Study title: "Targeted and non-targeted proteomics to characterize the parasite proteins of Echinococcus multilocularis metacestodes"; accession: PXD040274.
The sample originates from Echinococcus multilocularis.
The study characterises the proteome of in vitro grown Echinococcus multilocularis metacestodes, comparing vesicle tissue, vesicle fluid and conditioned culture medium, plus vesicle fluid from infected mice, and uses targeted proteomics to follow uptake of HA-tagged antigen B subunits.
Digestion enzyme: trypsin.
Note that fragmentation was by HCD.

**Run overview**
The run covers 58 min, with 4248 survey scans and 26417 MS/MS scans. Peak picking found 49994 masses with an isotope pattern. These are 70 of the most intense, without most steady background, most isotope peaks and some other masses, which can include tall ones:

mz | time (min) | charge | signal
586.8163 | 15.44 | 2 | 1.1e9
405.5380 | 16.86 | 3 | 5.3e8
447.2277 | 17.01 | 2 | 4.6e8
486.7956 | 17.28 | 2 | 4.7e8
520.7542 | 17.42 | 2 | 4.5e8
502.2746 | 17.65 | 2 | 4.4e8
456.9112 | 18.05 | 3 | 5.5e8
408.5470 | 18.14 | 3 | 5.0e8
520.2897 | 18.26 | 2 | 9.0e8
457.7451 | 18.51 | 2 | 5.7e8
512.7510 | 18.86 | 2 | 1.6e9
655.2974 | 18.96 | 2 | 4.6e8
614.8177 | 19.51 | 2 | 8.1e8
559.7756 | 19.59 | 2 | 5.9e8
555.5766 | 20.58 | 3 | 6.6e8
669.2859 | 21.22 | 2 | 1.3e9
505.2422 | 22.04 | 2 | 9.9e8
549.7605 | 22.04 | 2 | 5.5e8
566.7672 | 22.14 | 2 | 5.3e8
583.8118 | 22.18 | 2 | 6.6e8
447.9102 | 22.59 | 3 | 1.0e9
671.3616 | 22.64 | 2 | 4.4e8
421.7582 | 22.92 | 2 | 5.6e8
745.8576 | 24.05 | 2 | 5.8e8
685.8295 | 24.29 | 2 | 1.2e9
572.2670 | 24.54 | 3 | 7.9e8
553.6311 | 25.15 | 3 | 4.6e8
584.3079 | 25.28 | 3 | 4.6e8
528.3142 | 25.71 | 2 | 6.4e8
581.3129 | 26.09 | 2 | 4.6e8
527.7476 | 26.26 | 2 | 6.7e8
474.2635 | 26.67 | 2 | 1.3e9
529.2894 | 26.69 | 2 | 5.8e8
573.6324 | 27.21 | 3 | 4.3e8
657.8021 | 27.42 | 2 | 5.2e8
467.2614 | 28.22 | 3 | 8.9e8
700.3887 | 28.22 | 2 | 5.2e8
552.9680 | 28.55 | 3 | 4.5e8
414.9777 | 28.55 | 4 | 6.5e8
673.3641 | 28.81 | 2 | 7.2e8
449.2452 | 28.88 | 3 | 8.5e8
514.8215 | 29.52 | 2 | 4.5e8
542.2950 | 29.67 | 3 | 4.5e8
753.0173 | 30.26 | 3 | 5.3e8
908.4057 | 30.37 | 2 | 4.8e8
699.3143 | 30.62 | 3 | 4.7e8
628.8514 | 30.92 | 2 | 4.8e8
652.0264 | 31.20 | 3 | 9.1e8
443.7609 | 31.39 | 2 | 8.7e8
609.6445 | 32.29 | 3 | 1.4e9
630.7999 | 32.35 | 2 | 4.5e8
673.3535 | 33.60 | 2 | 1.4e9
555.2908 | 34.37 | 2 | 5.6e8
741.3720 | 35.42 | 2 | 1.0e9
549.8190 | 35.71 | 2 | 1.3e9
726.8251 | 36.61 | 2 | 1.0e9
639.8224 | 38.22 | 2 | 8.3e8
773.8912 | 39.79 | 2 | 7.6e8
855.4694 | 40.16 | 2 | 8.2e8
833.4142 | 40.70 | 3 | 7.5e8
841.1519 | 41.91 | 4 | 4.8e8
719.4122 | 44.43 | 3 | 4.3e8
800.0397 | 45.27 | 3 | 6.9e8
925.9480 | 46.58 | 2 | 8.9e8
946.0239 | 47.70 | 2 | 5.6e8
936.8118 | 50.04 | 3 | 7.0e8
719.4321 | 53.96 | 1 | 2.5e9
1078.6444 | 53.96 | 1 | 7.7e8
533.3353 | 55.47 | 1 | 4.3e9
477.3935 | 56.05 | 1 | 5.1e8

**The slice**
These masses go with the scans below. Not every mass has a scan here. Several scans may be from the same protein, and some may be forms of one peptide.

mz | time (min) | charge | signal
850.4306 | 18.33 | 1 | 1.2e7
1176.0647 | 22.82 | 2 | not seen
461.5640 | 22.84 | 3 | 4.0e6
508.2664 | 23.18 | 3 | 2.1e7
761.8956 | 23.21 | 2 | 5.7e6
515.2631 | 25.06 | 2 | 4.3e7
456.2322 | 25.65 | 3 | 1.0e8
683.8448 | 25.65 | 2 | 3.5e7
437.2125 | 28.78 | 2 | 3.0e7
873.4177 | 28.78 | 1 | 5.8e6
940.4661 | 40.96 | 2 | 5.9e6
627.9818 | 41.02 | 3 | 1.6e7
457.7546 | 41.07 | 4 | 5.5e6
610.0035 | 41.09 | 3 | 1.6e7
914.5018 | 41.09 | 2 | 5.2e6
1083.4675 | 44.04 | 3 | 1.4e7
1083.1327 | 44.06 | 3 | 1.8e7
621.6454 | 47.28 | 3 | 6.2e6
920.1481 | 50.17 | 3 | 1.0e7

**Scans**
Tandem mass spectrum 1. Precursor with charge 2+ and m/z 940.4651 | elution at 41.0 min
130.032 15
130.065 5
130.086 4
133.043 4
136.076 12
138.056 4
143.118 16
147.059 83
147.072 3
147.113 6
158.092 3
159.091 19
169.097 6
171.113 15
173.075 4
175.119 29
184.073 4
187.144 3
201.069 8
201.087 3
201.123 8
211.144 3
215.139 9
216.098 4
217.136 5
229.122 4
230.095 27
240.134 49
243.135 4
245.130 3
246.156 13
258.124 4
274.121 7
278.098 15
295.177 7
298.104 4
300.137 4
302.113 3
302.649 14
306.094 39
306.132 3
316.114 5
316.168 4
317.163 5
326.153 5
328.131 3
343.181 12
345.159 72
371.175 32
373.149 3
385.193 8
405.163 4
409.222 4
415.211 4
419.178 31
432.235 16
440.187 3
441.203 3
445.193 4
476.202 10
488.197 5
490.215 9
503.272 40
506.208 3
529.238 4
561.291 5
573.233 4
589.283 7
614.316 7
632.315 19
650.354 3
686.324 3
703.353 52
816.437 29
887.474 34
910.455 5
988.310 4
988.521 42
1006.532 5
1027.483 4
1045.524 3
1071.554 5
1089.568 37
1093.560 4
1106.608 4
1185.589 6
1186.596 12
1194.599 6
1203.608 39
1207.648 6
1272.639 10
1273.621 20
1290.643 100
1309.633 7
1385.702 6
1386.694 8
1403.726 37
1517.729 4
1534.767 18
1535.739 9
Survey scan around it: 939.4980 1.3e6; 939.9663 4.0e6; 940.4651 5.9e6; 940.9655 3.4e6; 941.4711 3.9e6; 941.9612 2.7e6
Possible identities:
1. ALC(+57.02)MISNTTAIAEAWAR isolated at M+1 | 90%
Assignments:
m/z 175.12: y1
m/z 246.16: y2
m/z 432.24: y3
m/z 503.27: y4
m/z 632.32: y5
m/z 703.35: y6
m/z 816.44: y7
m/z 887.47: y8
m/z 988.52: y9
m/z 1089.57: y10
m/z 1203.61: y11
m/z 1290.64: y12
m/z 1403.73: y13
m/z 1534.77: y14
m/z 345.16: b3
m/z 476.20: b4
m/z 589.28: b5
m/z 158.09: y1-NH3
m/z 415.21: y3-NH3
m/z 686.32: y6-NH3
m/z 1071.55: y10-H2O
m/z 1272.64: y12-H2O
m/z 1273.62: y12-NH3
m/z 1386.69: y13-NH3
m/z 1517.73: y14-NH3
m/z 317.16: a3
m/z 561.29: a5
m/z 201.09: AE internal
m/z 201.12: IS internal
m/z 216.10: NT internal
m/z 217.14: MI-CO internal
m/z 245.13: MI internal
m/z 258.12: AW internal
m/z 274.12: LC(+57.02) internal
m/z 405.16: LC(+57.02)M internal
m/z 133.04: immonium C(cam)
m/z 159.09: immonium W

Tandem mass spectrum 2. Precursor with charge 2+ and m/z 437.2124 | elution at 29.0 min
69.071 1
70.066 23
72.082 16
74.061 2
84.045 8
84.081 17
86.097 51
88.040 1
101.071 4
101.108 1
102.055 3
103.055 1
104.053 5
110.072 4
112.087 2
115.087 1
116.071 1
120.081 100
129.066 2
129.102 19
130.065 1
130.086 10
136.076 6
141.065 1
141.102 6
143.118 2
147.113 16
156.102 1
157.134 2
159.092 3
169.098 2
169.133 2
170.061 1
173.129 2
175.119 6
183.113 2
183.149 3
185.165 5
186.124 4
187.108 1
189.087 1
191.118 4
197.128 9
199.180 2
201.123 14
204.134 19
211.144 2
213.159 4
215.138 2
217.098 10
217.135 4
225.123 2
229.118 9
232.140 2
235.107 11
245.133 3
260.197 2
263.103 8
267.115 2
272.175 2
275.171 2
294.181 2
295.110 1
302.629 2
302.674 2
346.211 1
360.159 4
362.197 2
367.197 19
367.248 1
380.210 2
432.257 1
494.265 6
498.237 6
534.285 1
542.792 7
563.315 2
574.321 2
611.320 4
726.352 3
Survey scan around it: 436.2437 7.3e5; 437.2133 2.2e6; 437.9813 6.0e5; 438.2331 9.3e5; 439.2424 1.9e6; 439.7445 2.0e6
Possible identities:
1. FDLMYGK | 99%
From: Tubulin alpha chain (EmuJ_000886400, A0A068YD59)
Assignments:
m/z 147.11: y1
m/z 204.13: y2
m/z 367.20: y3
m/z 498.24: y4
m/z 611.32: y5
m/z 726.35: y6
m/z 263.10: b2
m/z 129.10: y1-H2O
m/z 130.09: y1-NH3
m/z 186.12: y2-H2O
m/z 187.11: y2-NH3
m/z 235.11: a2
m/z 201.12: DL-CO internal
m/z 217.14: LM-CO internal
m/z 229.12: DL internal
m/z 245.13: LM internal
m/z 267.12: MY-CO internal
m/z 295.11: MY internal
m/z 360.16: DLM internal
m/z 84.08: immonium K-NH3
m/z 86.10: immonium L/I
m/z 88.04: immonium D
m/z 101.11: immonium K
m/z 104.05: immonium M
m/z 120.08: immonium F
m/z 136.08: immonium Y

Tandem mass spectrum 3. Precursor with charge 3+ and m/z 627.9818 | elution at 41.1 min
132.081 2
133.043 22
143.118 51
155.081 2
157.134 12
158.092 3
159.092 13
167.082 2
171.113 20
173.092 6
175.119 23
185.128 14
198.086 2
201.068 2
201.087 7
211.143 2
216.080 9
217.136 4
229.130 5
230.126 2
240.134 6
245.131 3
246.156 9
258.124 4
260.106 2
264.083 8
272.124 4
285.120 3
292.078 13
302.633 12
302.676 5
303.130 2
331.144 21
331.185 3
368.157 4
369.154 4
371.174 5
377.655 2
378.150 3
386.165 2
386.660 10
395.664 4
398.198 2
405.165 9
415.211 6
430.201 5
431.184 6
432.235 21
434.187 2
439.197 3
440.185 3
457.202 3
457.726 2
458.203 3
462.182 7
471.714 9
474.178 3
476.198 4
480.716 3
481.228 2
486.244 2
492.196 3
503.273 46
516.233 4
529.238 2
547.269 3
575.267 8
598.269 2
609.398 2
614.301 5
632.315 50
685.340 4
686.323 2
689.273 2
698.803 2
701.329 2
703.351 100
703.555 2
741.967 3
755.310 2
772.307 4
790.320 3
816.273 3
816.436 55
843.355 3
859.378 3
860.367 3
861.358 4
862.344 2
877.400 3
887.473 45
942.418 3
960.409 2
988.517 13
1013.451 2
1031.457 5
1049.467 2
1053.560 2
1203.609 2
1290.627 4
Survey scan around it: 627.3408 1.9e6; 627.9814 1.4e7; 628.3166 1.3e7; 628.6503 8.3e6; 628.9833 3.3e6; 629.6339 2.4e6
Possible identities:
1. ALC(+57.02)MISNTTAIAEAWAR isolated at M+3 | 50%
2. ALC(+57.02)M(+15.99)IANTTAIAEAWAR isolated at M+3 | 40%
Assignments (top candidate):
m/z 175.12: y1
m/z 246.16: y2
m/z 432.24: y3
m/z 503.27: y4
m/z 632.32: y5
m/z 703.35: y6
m/z 816.44: y7
m/z 887.47: y8
m/z 988.52: y9
m/z 1203.61: y11
m/z 185.13: b2
m/z 476.20: b4
m/z 158.09: y1-NH3
m/z 229.13: y2-NH3
m/z 415.21: y3-NH3
m/z 486.24: y4-NH3
m/z 614.30: y5-H2O
m/z 685.34: y6-H2O
m/z 686.32: y6-NH3
m/z 157.13: a2
m/z 155.08: TA-H2O internal
m/z 173.09: TA internal
m/z 201.09: AE internal
m/z 217.14: MI-CO internal
m/z 245.13: MI internal
m/z 258.12: AW internal
m/z 264.08: C(+57.02)M-CO internal
m/z 272.12: AEA internal
m/z 285.12: SNT-H2O internal
m/z 292.08: C(+57.02)M internal
m/z 303.13: SNT internal
m/z 405.17: LC(+57.02)M internal
m/z 458.20: AEAW internal
m/z 492.20: C(+57.02)MIS internal
m/z 133.04: immonium C(cam)
m/z 159.09: immonium W

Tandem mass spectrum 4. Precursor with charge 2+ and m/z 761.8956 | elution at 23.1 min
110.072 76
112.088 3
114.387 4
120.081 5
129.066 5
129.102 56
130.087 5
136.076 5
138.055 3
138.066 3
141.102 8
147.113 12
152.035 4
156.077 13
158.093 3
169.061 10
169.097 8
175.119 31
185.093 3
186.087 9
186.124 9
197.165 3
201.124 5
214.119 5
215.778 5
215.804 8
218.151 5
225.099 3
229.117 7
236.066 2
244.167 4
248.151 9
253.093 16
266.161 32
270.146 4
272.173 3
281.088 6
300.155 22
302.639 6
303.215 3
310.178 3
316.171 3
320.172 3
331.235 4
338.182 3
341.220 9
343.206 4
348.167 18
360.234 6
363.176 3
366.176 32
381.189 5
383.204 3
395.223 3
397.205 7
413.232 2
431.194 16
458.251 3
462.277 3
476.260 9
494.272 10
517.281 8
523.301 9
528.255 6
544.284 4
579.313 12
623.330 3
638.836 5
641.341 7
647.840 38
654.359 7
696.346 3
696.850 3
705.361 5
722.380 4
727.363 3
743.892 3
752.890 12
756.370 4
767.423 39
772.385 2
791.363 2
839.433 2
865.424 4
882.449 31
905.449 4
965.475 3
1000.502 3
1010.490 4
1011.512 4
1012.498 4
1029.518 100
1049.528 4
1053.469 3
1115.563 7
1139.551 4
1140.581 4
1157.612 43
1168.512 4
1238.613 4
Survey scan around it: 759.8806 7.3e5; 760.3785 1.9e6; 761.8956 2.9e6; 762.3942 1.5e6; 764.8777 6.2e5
Possible identities:
1. LDHKFDLMYGKR | 99%
From: Tubulin alpha chain (EmuJ_000886400, A0A068YD59)
Assignments:
m/z 175.12: y1
m/z 303.22: y2
m/z 360.23: y3
m/z 523.30: y4
m/z 767.42: y6
m/z 882.45: y7
m/z 1029.52: y8
m/z 1157.61: y9
m/z 579.31: y9++
m/z 647.84: y10++
m/z 705.36: y11++
m/z 229.12: b2
m/z 366.18: b3
m/z 494.27: b4
m/z 641.34: b5
m/z 756.37: b6
m/z 1000.50: b8
m/z 158.09: y1-NH3
m/z 343.21: y3-NH3
m/z 865.42: y7-NH3
m/z 1011.51: y8-H2O
m/z 1012.50: y8-NH3
m/z 1140.58: y9-NH3
m/z 638.84: y10-H2O++
m/z 696.35: y11-H2O++
m/z 348.17: b3-H2O
m/z 476.26: b4-H2O
m/z 623.33: b5-H2O
m/z 201.12: a2
m/z 338.18: a3
m/z 752.89: prec-H2O++
m/z 186.12: GK internal
m/z 225.10: DH-CO internal
m/z 253.09: DH internal
m/z 266.16: HK internal
m/z 381.19: DHK internal
m/z 413.23: HKF internal
m/z 528.26: DHKF internal
m/z 110.07: immonium H
m/z 112.09: immonium R-NH3
m/z 120.08: immonium F
m/z 136.08: immonium Y
m/z 696.85: y11-H2O++ iso1

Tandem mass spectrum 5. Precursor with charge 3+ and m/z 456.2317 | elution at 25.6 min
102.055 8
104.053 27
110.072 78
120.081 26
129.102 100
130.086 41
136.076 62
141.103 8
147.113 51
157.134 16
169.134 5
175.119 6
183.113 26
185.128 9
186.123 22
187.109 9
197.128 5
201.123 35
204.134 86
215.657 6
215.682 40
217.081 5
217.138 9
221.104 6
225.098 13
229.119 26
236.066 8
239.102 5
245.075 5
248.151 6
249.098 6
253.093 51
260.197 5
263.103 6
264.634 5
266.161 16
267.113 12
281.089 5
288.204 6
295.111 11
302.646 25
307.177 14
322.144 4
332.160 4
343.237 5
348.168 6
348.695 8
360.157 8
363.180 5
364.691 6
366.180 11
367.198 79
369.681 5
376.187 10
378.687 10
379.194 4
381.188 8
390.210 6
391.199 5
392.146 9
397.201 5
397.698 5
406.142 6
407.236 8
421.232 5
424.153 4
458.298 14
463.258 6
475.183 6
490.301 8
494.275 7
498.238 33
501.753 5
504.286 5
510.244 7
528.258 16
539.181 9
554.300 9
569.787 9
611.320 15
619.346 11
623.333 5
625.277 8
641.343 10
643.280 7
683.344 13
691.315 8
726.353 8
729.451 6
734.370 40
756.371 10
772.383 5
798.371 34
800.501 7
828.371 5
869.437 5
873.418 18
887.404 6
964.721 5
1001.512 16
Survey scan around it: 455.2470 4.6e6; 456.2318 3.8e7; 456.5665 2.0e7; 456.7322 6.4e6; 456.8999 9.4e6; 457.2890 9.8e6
Compared with scan 4, the neutral mass is about 156.10 Da lighter. Shared peaks include that scan's b2, b3, b4, b5 and b6. Shifted by that mass: scan 4's y2 to 147.11 (y1 here), y3 to 204.13 (y2 here), y4 to 367.20 (y3 here), y6 to 611.32 (y5 here), y7 to 726.35 (y6 here).
Possible identities:
1. LDHKFDLMYGK | 99%
From: Tubulin alpha chain (EmuJ_000886400, A0A068YD59)
Assignments:
m/z 147.11: y1
m/z 204.13: y2
m/z 367.20: y3
m/z 498.24: y4
m/z 611.32: y5
m/z 726.35: y6
m/z 873.42: y7
m/z 1001.51: y8
m/z 569.79: y9++
m/z 229.12: b2
m/z 366.18: b3
m/z 494.28: b4
m/z 641.34: b5
m/z 756.37: b6
m/z 378.69: b6++
m/z 869.44: b7
m/z 129.10: y1-H2O
m/z 130.09: y1-NH3
m/z 186.12: y2-H2O
m/z 187.11: y2-NH3
m/z 348.17: b3-H2O
m/z 623.33: b5-H2O
m/z 369.68: b6-H2O++
m/z 201.12: a2
m/z 225.10: DH-CO internal
m/z 253.09: DH internal
m/z 263.10: FD internal
m/z 266.16: HK internal
m/z 295.11: MY internal
m/z 360.16: DLM internal
m/z 376.19: FDL internal
m/z 381.19: DHK internal
m/z 391.20: KFD internal
m/z 528.26: DHKF internal
m/z 104.05: immonium M
m/z 110.07: immonium H
m/z 120.08: immonium F
m/z 136.08: immonium Y

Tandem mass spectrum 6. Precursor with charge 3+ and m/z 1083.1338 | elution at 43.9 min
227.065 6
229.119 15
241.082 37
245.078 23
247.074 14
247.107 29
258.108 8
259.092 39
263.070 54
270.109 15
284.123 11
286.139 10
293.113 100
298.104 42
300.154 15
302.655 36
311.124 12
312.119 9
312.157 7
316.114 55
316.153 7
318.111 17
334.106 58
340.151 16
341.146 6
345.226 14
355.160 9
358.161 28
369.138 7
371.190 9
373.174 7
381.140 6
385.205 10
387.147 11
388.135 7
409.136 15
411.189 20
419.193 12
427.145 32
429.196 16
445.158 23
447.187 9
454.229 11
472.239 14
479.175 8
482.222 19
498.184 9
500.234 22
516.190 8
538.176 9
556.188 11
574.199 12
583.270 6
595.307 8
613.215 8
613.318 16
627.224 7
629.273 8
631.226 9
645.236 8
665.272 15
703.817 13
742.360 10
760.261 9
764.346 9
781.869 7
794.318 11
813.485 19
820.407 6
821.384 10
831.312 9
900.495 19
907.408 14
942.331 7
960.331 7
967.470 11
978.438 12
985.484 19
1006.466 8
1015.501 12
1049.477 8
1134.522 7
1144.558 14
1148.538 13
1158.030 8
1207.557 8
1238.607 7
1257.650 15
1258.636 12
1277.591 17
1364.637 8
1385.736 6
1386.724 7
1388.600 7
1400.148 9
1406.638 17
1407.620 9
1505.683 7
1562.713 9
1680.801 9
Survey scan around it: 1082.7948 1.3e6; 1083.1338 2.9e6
Possible identities:
1. EDLAALEKDYEEVGIDSVEAEGEEEGEEY isolated at M+1 | 90%
From: Tubulin alpha chain (EmuJ_000886400, A0A068YD59)
Assignments:
m/z 311.12: y2
m/z 245.08: b2
m/z 358.16: b3
m/z 429.20: b4
m/z 500.23: b5
m/z 613.32: b6
m/z 742.36: b7
m/z 985.48: b9
m/z 1148.54: b10
m/z 1277.59: b11
m/z 1406.64: b12
m/z 703.82: b12++
m/z 1505.68: b13
m/z 1562.71: b14
m/z 781.87: b14++
m/z 293.11: y2-H2O
m/z 479.18: y4-H2O
m/z 227.07: b2-H2O
m/z 340.15: b3-H2O
m/z 411.19: b4-H2O
m/z 482.22: b5-H2O
m/z 595.31: b6-H2O
m/z 967.47: b9-H2O
m/z 1388.60: b12-H2O
m/z 472.24: a5
m/z 258.11: AEG internal
m/z 286.14: EVG internal
m/z 298.10: EGE-H2O internal
m/z 300.15: DLA internal
m/z 316.11: EGE internal
m/z 316.15: IDS internal
m/z 355.16: EKD-H2O internal
m/z 371.19: DLAA internal
m/z 373.17: EKD internal
m/z 385.21: AALE internal
m/z 387.15: EAEG internal
m/z 388.14: EEE internal
m/z 445.16: EGEE internal

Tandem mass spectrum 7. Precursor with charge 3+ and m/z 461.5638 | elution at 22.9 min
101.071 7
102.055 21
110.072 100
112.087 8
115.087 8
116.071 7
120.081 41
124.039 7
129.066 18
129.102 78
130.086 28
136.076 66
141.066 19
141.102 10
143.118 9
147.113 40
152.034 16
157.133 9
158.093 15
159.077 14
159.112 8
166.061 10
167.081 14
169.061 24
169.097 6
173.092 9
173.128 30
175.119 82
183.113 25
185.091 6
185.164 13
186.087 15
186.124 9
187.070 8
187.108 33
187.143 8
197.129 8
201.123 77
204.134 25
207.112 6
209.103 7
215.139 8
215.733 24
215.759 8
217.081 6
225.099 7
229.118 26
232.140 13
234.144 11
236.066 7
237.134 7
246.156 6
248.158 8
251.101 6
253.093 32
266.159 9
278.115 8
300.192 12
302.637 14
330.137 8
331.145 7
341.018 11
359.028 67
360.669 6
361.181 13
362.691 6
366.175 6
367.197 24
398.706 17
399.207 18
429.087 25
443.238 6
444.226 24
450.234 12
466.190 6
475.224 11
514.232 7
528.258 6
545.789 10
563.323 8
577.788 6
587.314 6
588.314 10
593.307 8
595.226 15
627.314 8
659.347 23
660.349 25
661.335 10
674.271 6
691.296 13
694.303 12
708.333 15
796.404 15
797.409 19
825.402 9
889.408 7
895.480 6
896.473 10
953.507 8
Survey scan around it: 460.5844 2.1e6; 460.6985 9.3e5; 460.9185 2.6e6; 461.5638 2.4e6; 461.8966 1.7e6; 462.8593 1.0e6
Compared with scan 5, the neutral mass is about 16.00 Da heavier. The peaks in common include scan 5's b2, b3, y1, y2 and y3. Moved by the same mass, divided by the ion's charge: that scan's y4 to 514.23, y5 to 627.31, y7 to 889.41, y9++ to 577.79.
Possible identities:
1. LDHKFDLM(+15.99)YGK | 99%
From: Tubulin alpha chain (EmuJ_000886400, A0A068YD59)
Assignments:
m/z 147.11: y1
m/z 204.13: y2
m/z 367.20: y3
m/z 514.23: y4
m/z 627.31: y5
m/z 889.41: y7
m/z 577.79: y9++
m/z 229.12: b2
m/z 366.18: b3
m/z 129.10: y1-H2O
m/z 130.09: y1-NH3
m/z 186.12: y2-H2O
m/z 187.11: y2-NH3
m/z 450.23: y4-CH4SO
m/z 953.51: y8-CH4SO
m/z 545.79: y9-CH4SO++
m/z 201.12: a2
m/z 528.26: DHKF internal
m/z 110.07: immonium H
m/z 120.08: immonium F
m/z 136.08: immonium Y
Another precursor seems to contribute: GQSLVVHAINEGR [z=3] - y1 175.12, b2 186.09, y2 232.14, y3 361.18, y4 475.22, y6 659.35, y7 796.40

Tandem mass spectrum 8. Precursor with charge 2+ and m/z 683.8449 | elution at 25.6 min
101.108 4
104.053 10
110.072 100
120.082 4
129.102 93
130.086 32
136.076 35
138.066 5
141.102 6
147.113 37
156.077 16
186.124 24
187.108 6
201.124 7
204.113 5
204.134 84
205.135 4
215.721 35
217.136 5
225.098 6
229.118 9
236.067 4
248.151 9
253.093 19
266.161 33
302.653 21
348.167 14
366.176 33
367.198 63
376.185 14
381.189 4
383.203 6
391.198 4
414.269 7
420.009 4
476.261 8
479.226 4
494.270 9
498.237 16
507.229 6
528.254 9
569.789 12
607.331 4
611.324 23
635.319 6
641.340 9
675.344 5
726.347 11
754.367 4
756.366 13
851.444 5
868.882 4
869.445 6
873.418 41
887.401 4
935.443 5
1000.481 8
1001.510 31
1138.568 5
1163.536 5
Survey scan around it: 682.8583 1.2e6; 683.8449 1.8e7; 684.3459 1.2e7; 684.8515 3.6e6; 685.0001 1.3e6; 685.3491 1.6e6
The same neutral mass as scan 5, in a different charge state and at about the same time. Shared peaks include that scan's y2, y3, y4, y5, y6, y7, y8 and y9++.
Possible identities:
1. LDHKFDLMYGK | 99%
From: Tubulin alpha chain (EmuJ_000886400, A0A068YD59)
Assignments:
m/z 147.11: y1
m/z 204.13: y2
m/z 367.20: y3
m/z 498.24: y4
m/z 611.32: y5
m/z 726.35: y6
m/z 873.42: y7
m/z 1001.51: y8
m/z 1138.57: y9
m/z 569.79: y9++
m/z 229.12: b2
m/z 366.18: b3
m/z 494.27: b4
m/z 641.34: b5
m/z 756.37: b6
m/z 869.45: b7
m/z 1000.48: b8
m/z 1163.54: b9
m/z 129.10: y1-H2O
m/z 130.09: y1-NH3
m/z 186.12: y2-H2O
m/z 187.11: y2-NH3
m/z 348.17: b3-H2O
m/z 476.26: b4-H2O
m/z 851.44: b7-H2O
m/z 201.12: a2
m/z 225.10: DH-CO internal
m/z 253.09: DH internal
m/z 266.16: HK internal
m/z 376.19: FDL internal
m/z 381.19: DHK internal
m/z 391.20: KFD internal
m/z 507.23: FDLM internal
m/z 528.25: DHKF internal
m/z 101.11: immonium K
m/z 104.05: immonium M
m/z 110.07: immonium H
m/z 120.08: immonium F
m/z 136.08: immonium Y
m/z 205.14: y2 iso1

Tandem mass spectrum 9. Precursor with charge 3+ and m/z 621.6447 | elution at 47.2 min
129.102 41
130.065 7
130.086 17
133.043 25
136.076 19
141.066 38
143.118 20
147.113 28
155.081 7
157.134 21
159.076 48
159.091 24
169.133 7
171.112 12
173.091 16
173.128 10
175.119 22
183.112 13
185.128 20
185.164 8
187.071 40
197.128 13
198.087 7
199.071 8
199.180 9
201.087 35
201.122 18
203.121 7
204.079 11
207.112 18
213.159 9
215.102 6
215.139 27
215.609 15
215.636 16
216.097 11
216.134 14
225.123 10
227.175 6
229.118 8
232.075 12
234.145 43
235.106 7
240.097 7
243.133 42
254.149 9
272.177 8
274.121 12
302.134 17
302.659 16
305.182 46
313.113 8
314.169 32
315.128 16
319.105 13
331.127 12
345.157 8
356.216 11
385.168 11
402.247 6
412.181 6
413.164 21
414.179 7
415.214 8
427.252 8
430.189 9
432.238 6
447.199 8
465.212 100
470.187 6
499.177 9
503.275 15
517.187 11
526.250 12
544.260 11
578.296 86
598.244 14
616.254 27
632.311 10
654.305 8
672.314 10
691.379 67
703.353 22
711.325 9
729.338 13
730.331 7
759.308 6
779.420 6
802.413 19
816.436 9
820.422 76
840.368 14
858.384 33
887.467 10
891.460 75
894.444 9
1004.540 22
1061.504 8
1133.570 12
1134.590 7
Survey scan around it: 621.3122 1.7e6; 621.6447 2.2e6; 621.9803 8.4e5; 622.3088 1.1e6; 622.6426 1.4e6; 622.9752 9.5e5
Possible identities:
1. GEQSDVLELAELLC(+57.02)ASK isolated at M+1 | 90%
From: Armadillo type fold (EmuJ_000222600, A0A087W110)
Assignments:
m/z 147.11: y1
m/z 234.15: y2
m/z 305.18: y3
m/z 465.21: y4
m/z 578.30: y5
m/z 691.38: y6
m/z 820.42: y7
m/z 891.46: y8
m/z 1004.54: y9
m/z 187.07: b2
m/z 315.13: b3
m/z 517.19: b5
m/z 616.25: b6
m/z 729.34: b7
m/z 858.38: b8
m/z 129.10: y1-H2O
m/z 130.09: y1-NH3
m/z 216.13: y2-H2O
m/z 447.20: y4-H2O
m/z 802.41: y7-H2O
m/z 894.44: y16-NH3++
m/z 499.18: b5-H2O
m/z 598.24: b6-H2O
m/z 711.33: b7-H2O
m/z 840.37: b8-H2O
m/z 159.08: a2
m/z 157.13: LA-CO internal
m/z 173.09: AE-CO internal
m/z 185.13: LA internal
m/z 185.16: VL-CO internal
m/z 198.09: QS-H2O internal
m/z 199.18: LL-CO internal
m/z 201.09: AE internal
m/z 204.08: C(+57.02)A-CO internal
m/z 213.16: VL internal
m/z 215.10: DV internal
m/z 215.14: LE-CO internal
m/z 216.10: QS internal
m/z 225.12: LE-H2O internal
m/z 227.18: LL internal
m/z 232.08: C(+57.02)A internal
m/z 243.13: LE internal
m/z 274.12: LC(+57.02) internal
m/z 302.13: SDV internal
m/z 313.11: QSD-H2O internal
m/z 314.17: ELA internal
m/z 319.11: C(+57.02)AS internal
m/z 331.13: QSD internal
m/z 345.16: LC(+57.02)A internal
m/z 356.22: LEL internal
m/z 427.25: LELA internal
m/z 133.04: immonium C(cam)

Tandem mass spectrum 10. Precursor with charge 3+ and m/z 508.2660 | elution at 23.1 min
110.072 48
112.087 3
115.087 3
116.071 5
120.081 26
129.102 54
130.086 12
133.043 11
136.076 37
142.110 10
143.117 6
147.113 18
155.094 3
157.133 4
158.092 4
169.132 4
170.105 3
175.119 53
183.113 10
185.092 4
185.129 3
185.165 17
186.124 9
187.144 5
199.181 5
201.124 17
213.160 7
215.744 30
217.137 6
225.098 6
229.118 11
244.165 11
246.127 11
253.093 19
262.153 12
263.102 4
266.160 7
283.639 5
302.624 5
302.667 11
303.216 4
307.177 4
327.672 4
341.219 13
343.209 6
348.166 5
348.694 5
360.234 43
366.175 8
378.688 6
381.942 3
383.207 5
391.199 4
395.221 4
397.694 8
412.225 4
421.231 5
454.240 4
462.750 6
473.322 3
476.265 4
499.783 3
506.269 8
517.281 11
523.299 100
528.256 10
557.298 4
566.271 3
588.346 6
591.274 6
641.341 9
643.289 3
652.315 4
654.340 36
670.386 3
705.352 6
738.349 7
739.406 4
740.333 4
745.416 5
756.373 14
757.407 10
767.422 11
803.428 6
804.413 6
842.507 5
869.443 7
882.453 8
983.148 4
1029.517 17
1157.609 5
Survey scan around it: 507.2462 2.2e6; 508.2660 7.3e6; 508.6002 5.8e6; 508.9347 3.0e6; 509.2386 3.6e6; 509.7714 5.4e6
Same neutral mass as scan 4, at another charge and at about the same time. Recurring here: scan 4's y2, y3, y4, y6, y7, y8, y9 and y11++.
Possible identities:
1. LDHKFDLMYGKR | 99%
From: Tubulin alpha chain (EmuJ_000886400, A0A068YD59)
Assignments:
m/z 175.12: y1
m/z 303.22: y2
m/z 360.23: y3
m/z 523.30: y4
m/z 262.15: y4++
m/z 654.34: y5
m/z 327.67: y5++
m/z 767.42: y6
m/z 882.45: y7
m/z 1029.52: y8
m/z 1157.61: y9
m/z 705.35: y11++
m/z 229.12: b2
m/z 366.18: b3
m/z 641.34: b5
m/z 756.37: b6
m/z 378.69: b6++
m/z 869.44: b7
m/z 158.09: y1-NH3
m/z 343.21: y3-NH3
m/z 506.27: y4-NH3
m/z 348.17: b3-H2O
m/z 476.27: b4-H2O
m/z 738.35: b6-H2O
m/z 201.12: a2
m/z 186.12: GK internal
m/z 225.10: DH-CO internal
m/z 253.09: DH internal
m/z 263.10: FD internal
m/z 266.16: HK internal
m/z 391.20: KFD internal
m/z 528.26: DHKF internal
m/z 110.07: immonium H
m/z 112.09: immonium R-NH3
m/z 120.08: immonium F
m/z 136.08: immonium Y

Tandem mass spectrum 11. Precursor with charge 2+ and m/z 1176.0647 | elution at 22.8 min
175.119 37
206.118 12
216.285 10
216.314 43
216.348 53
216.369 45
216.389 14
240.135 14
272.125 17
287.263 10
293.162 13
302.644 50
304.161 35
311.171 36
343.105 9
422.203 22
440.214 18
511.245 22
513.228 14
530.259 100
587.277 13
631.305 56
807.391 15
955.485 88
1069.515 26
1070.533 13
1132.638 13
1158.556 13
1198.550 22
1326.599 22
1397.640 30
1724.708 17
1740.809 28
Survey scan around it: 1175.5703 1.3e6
Possible identities: no confident match

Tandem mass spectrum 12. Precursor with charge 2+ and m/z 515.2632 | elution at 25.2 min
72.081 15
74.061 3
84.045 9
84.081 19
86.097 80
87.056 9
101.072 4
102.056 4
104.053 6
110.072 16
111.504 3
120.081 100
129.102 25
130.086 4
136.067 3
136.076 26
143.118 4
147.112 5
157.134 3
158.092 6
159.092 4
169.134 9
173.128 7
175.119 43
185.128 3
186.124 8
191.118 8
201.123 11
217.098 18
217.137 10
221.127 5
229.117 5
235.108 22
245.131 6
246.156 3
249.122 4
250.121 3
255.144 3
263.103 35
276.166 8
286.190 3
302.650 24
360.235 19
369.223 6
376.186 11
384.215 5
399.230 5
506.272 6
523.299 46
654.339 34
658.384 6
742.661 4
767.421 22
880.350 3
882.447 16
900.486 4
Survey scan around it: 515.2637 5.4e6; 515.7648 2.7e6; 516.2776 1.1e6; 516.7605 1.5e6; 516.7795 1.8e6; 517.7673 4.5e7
Relative to scan 2, this peptide measures about 156.10 Da heavier. Shared peaks include scan 2's b2. Moved by the same mass: that scan's y2 to 360.24 (y3 here), y3 to 523.30 (y4 here), y4 to 654.34 (y5 here), y5 to 767.42 (y6 here), y6 to 882.45 (y7 here).
Possible identities:
1. FDLMYGKR | 99%
From: Tubulin alpha chain (EmuJ_000886400, A0A068YD59)
Assignments:
m/z 175.12: y1
m/z 360.24: y3
m/z 523.30: y4
m/z 654.34: y5
m/z 767.42: y6
m/z 384.22: y6++
m/z 882.45: y7
m/z 263.10: b2
m/z 376.19: b3
m/z 158.09: y1-NH3
m/z 286.19: y2-NH3
m/z 506.27: y4-NH3
m/z 235.11: a2
m/z 186.12: GK internal
m/z 201.12: DL-CO internal
m/z 217.14: LM-CO internal
m/z 229.12: DL internal
m/z 245.13: LM internal
m/z 84.08: immonium K-NH3
m/z 86.10: immonium L/I
m/z 104.05: immonium M
m/z 120.08: immonium F
m/z 136.08: immonium Y

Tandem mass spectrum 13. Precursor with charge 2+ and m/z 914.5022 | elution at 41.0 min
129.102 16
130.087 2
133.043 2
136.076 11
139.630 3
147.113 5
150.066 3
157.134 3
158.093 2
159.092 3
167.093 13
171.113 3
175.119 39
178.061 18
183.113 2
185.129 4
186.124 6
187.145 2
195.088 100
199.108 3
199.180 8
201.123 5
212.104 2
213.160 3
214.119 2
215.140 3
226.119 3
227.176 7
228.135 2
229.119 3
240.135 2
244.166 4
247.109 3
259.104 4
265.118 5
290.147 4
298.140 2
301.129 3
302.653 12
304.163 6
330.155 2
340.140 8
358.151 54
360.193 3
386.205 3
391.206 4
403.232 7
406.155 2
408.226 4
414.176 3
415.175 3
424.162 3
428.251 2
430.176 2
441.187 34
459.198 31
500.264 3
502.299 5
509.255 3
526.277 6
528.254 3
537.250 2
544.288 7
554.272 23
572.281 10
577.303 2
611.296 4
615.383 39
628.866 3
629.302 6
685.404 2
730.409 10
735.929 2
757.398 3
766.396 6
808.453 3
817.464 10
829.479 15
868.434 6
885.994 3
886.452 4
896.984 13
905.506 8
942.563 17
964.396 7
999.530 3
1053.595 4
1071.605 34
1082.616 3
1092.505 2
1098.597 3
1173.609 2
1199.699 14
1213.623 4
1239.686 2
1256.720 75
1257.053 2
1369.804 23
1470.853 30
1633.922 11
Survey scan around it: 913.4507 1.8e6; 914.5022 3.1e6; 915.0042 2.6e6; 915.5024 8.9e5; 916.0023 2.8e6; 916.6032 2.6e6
Possible identities:
1. GHYTIGKEIVDLVLDR | 99%
From: Tubulin alpha chain (EmuJ_000886400, A0A068YD59)
Assignments:
m/z 175.12: y1
m/z 290.15: y2
m/z 403.23: y3
m/z 502.30: y4
m/z 615.38: y5
m/z 730.41: y6
m/z 829.48: y7
m/z 942.56: y8
m/z 1071.61: y9
m/z 1199.70: y10
m/z 1256.72: y11
m/z 628.87: y11++
m/z 1369.80: y12
m/z 685.40: y12++
m/z 1470.85: y13
m/z 735.93: y13++
m/z 1633.92: y14
m/z 817.46: y14++
m/z 885.99: y15++
m/z 195.09: b2
m/z 358.15: b3
m/z 459.20: b4
m/z 572.28: b5
m/z 629.30: b6
m/z 757.40: b7
m/z 886.45: b8
m/z 999.53: b9
m/z 500.26: b9++
m/z 1098.60: b10
m/z 1213.62: b11
m/z 158.09: y1-NH3
m/z 386.21: y3-NH3
m/z 1053.60: y9-H2O
m/z 1239.69: y11-NH3
m/z 808.45: y14-H2O++
m/z 340.14: b3-H2O
m/z 441.19: b4-H2O
m/z 554.27: b5-H2O
m/z 611.30: b6-H2O
m/z 868.43: b8-H2O
m/z 167.09: a2
m/z 330.16: a3
m/z 544.29: a5
m/z 905.51: prec-H2O++
m/z 171.11: IG internal
m/z 186.12: GK internal
m/z 187.15: TI-CO internal
m/z 201.12: DL-CO internal
m/z 213.16: IV internal
m/z 215.14: TI internal
m/z 229.12: DL internal
m/z 247.11: YT-H2O internal
m/z 265.12: YT internal
m/z 301.13: HY internal
m/z 428.25: IGKE internal
m/z 136.08: immonium Y

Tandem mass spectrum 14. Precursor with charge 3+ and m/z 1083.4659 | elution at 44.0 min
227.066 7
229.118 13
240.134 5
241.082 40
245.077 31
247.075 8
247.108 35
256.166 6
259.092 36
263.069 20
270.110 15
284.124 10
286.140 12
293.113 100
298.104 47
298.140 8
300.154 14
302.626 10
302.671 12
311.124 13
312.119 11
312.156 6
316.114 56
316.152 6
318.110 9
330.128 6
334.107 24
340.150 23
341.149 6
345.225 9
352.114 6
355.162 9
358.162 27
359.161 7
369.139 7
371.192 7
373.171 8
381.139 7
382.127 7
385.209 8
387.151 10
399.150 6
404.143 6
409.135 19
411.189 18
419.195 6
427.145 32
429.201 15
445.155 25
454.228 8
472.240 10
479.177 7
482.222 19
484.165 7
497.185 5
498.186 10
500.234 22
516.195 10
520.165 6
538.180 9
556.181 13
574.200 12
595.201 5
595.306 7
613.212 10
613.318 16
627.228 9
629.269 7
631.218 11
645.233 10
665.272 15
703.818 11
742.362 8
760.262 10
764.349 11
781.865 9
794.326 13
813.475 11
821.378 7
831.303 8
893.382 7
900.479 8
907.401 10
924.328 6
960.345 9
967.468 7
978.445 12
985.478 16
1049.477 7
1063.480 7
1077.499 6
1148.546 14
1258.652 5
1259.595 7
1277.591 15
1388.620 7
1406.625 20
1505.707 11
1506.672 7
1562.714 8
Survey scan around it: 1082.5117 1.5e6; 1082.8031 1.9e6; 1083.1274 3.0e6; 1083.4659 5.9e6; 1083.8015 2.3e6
Possible identities:
1. EDLAALEKDYEEVGIDSVEAEGEEEGEEY isolated at M+2 | 99%
From: Tubulin alpha chain (EmuJ_000886400, A0A068YD59)
Assignments:
m/z 311.12: y2
m/z 497.19: y4
m/z 245.08: b2
m/z 358.16: b3
m/z 429.20: b4
m/z 500.23: b5
m/z 613.32: b6
m/z 742.36: b7
m/z 985.48: b9
m/z 1148.55: b10
m/z 1277.59: b11
m/z 1406.63: b12
m/z 703.82: b12++
m/z 1505.71: b13
m/z 1562.71: b14
m/z 781.87: b14++
m/z 293.11: y2-H2O
m/z 479.18: y4-H2O
m/z 227.07: b2-H2O
m/z 340.15: b3-H2O
m/z 411.19: b4-H2O
m/z 482.22: b5-H2O
m/z 595.31: b6-H2O
m/z 967.47: b9-H2O
m/z 1259.60: b11-H2O
m/z 1388.62: b12-H2O
m/z 472.24: a5
m/z 256.17: LAA internal
m/z 286.14: EVG internal
m/z 298.10: EGE-H2O internal
m/z 298.14: IDS-H2O internal
m/z 300.15: DLA internal
m/z 312.12: EAE-H2O internal
m/z 316.11: EGE internal
m/z 316.15: IDS internal
m/z 330.13: EAE internal
m/z 355.16: EKD-H2O internal
m/z 371.19: DLAA internal
m/z 373.17: EKD internal
m/z 385.21: AALE internal
m/z 387.15: EAEG internal
m/z 445.16: EGEE internal

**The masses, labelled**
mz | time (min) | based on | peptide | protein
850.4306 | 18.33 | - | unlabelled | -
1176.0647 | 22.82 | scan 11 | unlabelled | -
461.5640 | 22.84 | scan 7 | LDHKFDLM(+15.99)YGK | Tubulin alpha chain (A0A068YD59)
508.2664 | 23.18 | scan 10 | LDHKFDLMYGKR | Tubulin alpha chain (A0A068YD59)
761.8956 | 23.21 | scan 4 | LDHKFDLMYGKR | Tubulin alpha chain (A0A068YD59)
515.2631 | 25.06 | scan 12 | FDLMYGKR | Tubulin alpha chain (A0A068YD59)
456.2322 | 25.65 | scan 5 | LDHKFDLMYGK | Tubulin alpha chain (A0A068YD59)
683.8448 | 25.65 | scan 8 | LDHKFDLMYGK | Tubulin alpha chain (A0A068YD59)
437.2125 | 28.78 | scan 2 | FDLMYGK | Tubulin alpha chain (A0A068YD59)
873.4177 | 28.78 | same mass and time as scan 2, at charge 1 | FDLMYGK | Tubulin alpha chain (A0A068YD59)
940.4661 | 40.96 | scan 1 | ALC(+57.02)MISNTTAIAEAWAR isolated at M+1 | -
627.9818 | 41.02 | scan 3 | ALC(+57.02)MISNTTAIAEAWAR isolated at M+3 (uncertain) | -
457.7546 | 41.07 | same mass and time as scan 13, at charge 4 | GHYTIGKEIVDLVLDR | Tubulin alpha chain (A0A068YD59)
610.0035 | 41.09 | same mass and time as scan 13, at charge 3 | GHYTIGKEIVDLVLDR | Tubulin alpha chain (A0A068YD59)
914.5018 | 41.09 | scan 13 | GHYTIGKEIVDLVLDR | Tubulin alpha chain (A0A068YD59)
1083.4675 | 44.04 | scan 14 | EDLAALEKDYEEVGIDSVEAEGEEEGEEY isolated at M+2 | Tubulin alpha chain (A0A068YD59)
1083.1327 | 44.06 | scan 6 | EDLAALEKDYEEVGIDSVEAEGEEEGEEY isolated at M+1 | Tubulin alpha chain (A0A068YD59)
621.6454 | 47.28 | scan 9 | GEQSDVLELAELLC(+57.02)ASK isolated at M+1 | Armadillo type fold (A0A087W110)
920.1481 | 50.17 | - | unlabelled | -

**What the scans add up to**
- Scans 2, 4, 5, 6, 7, 8, 10, 12, 13 and 14: 6 peptides of Tubulin alpha chain (EmuJ_000886400, A0A068YD59). These scans cover residues 165-180, 450-461 and 482-510 of its 510 residues.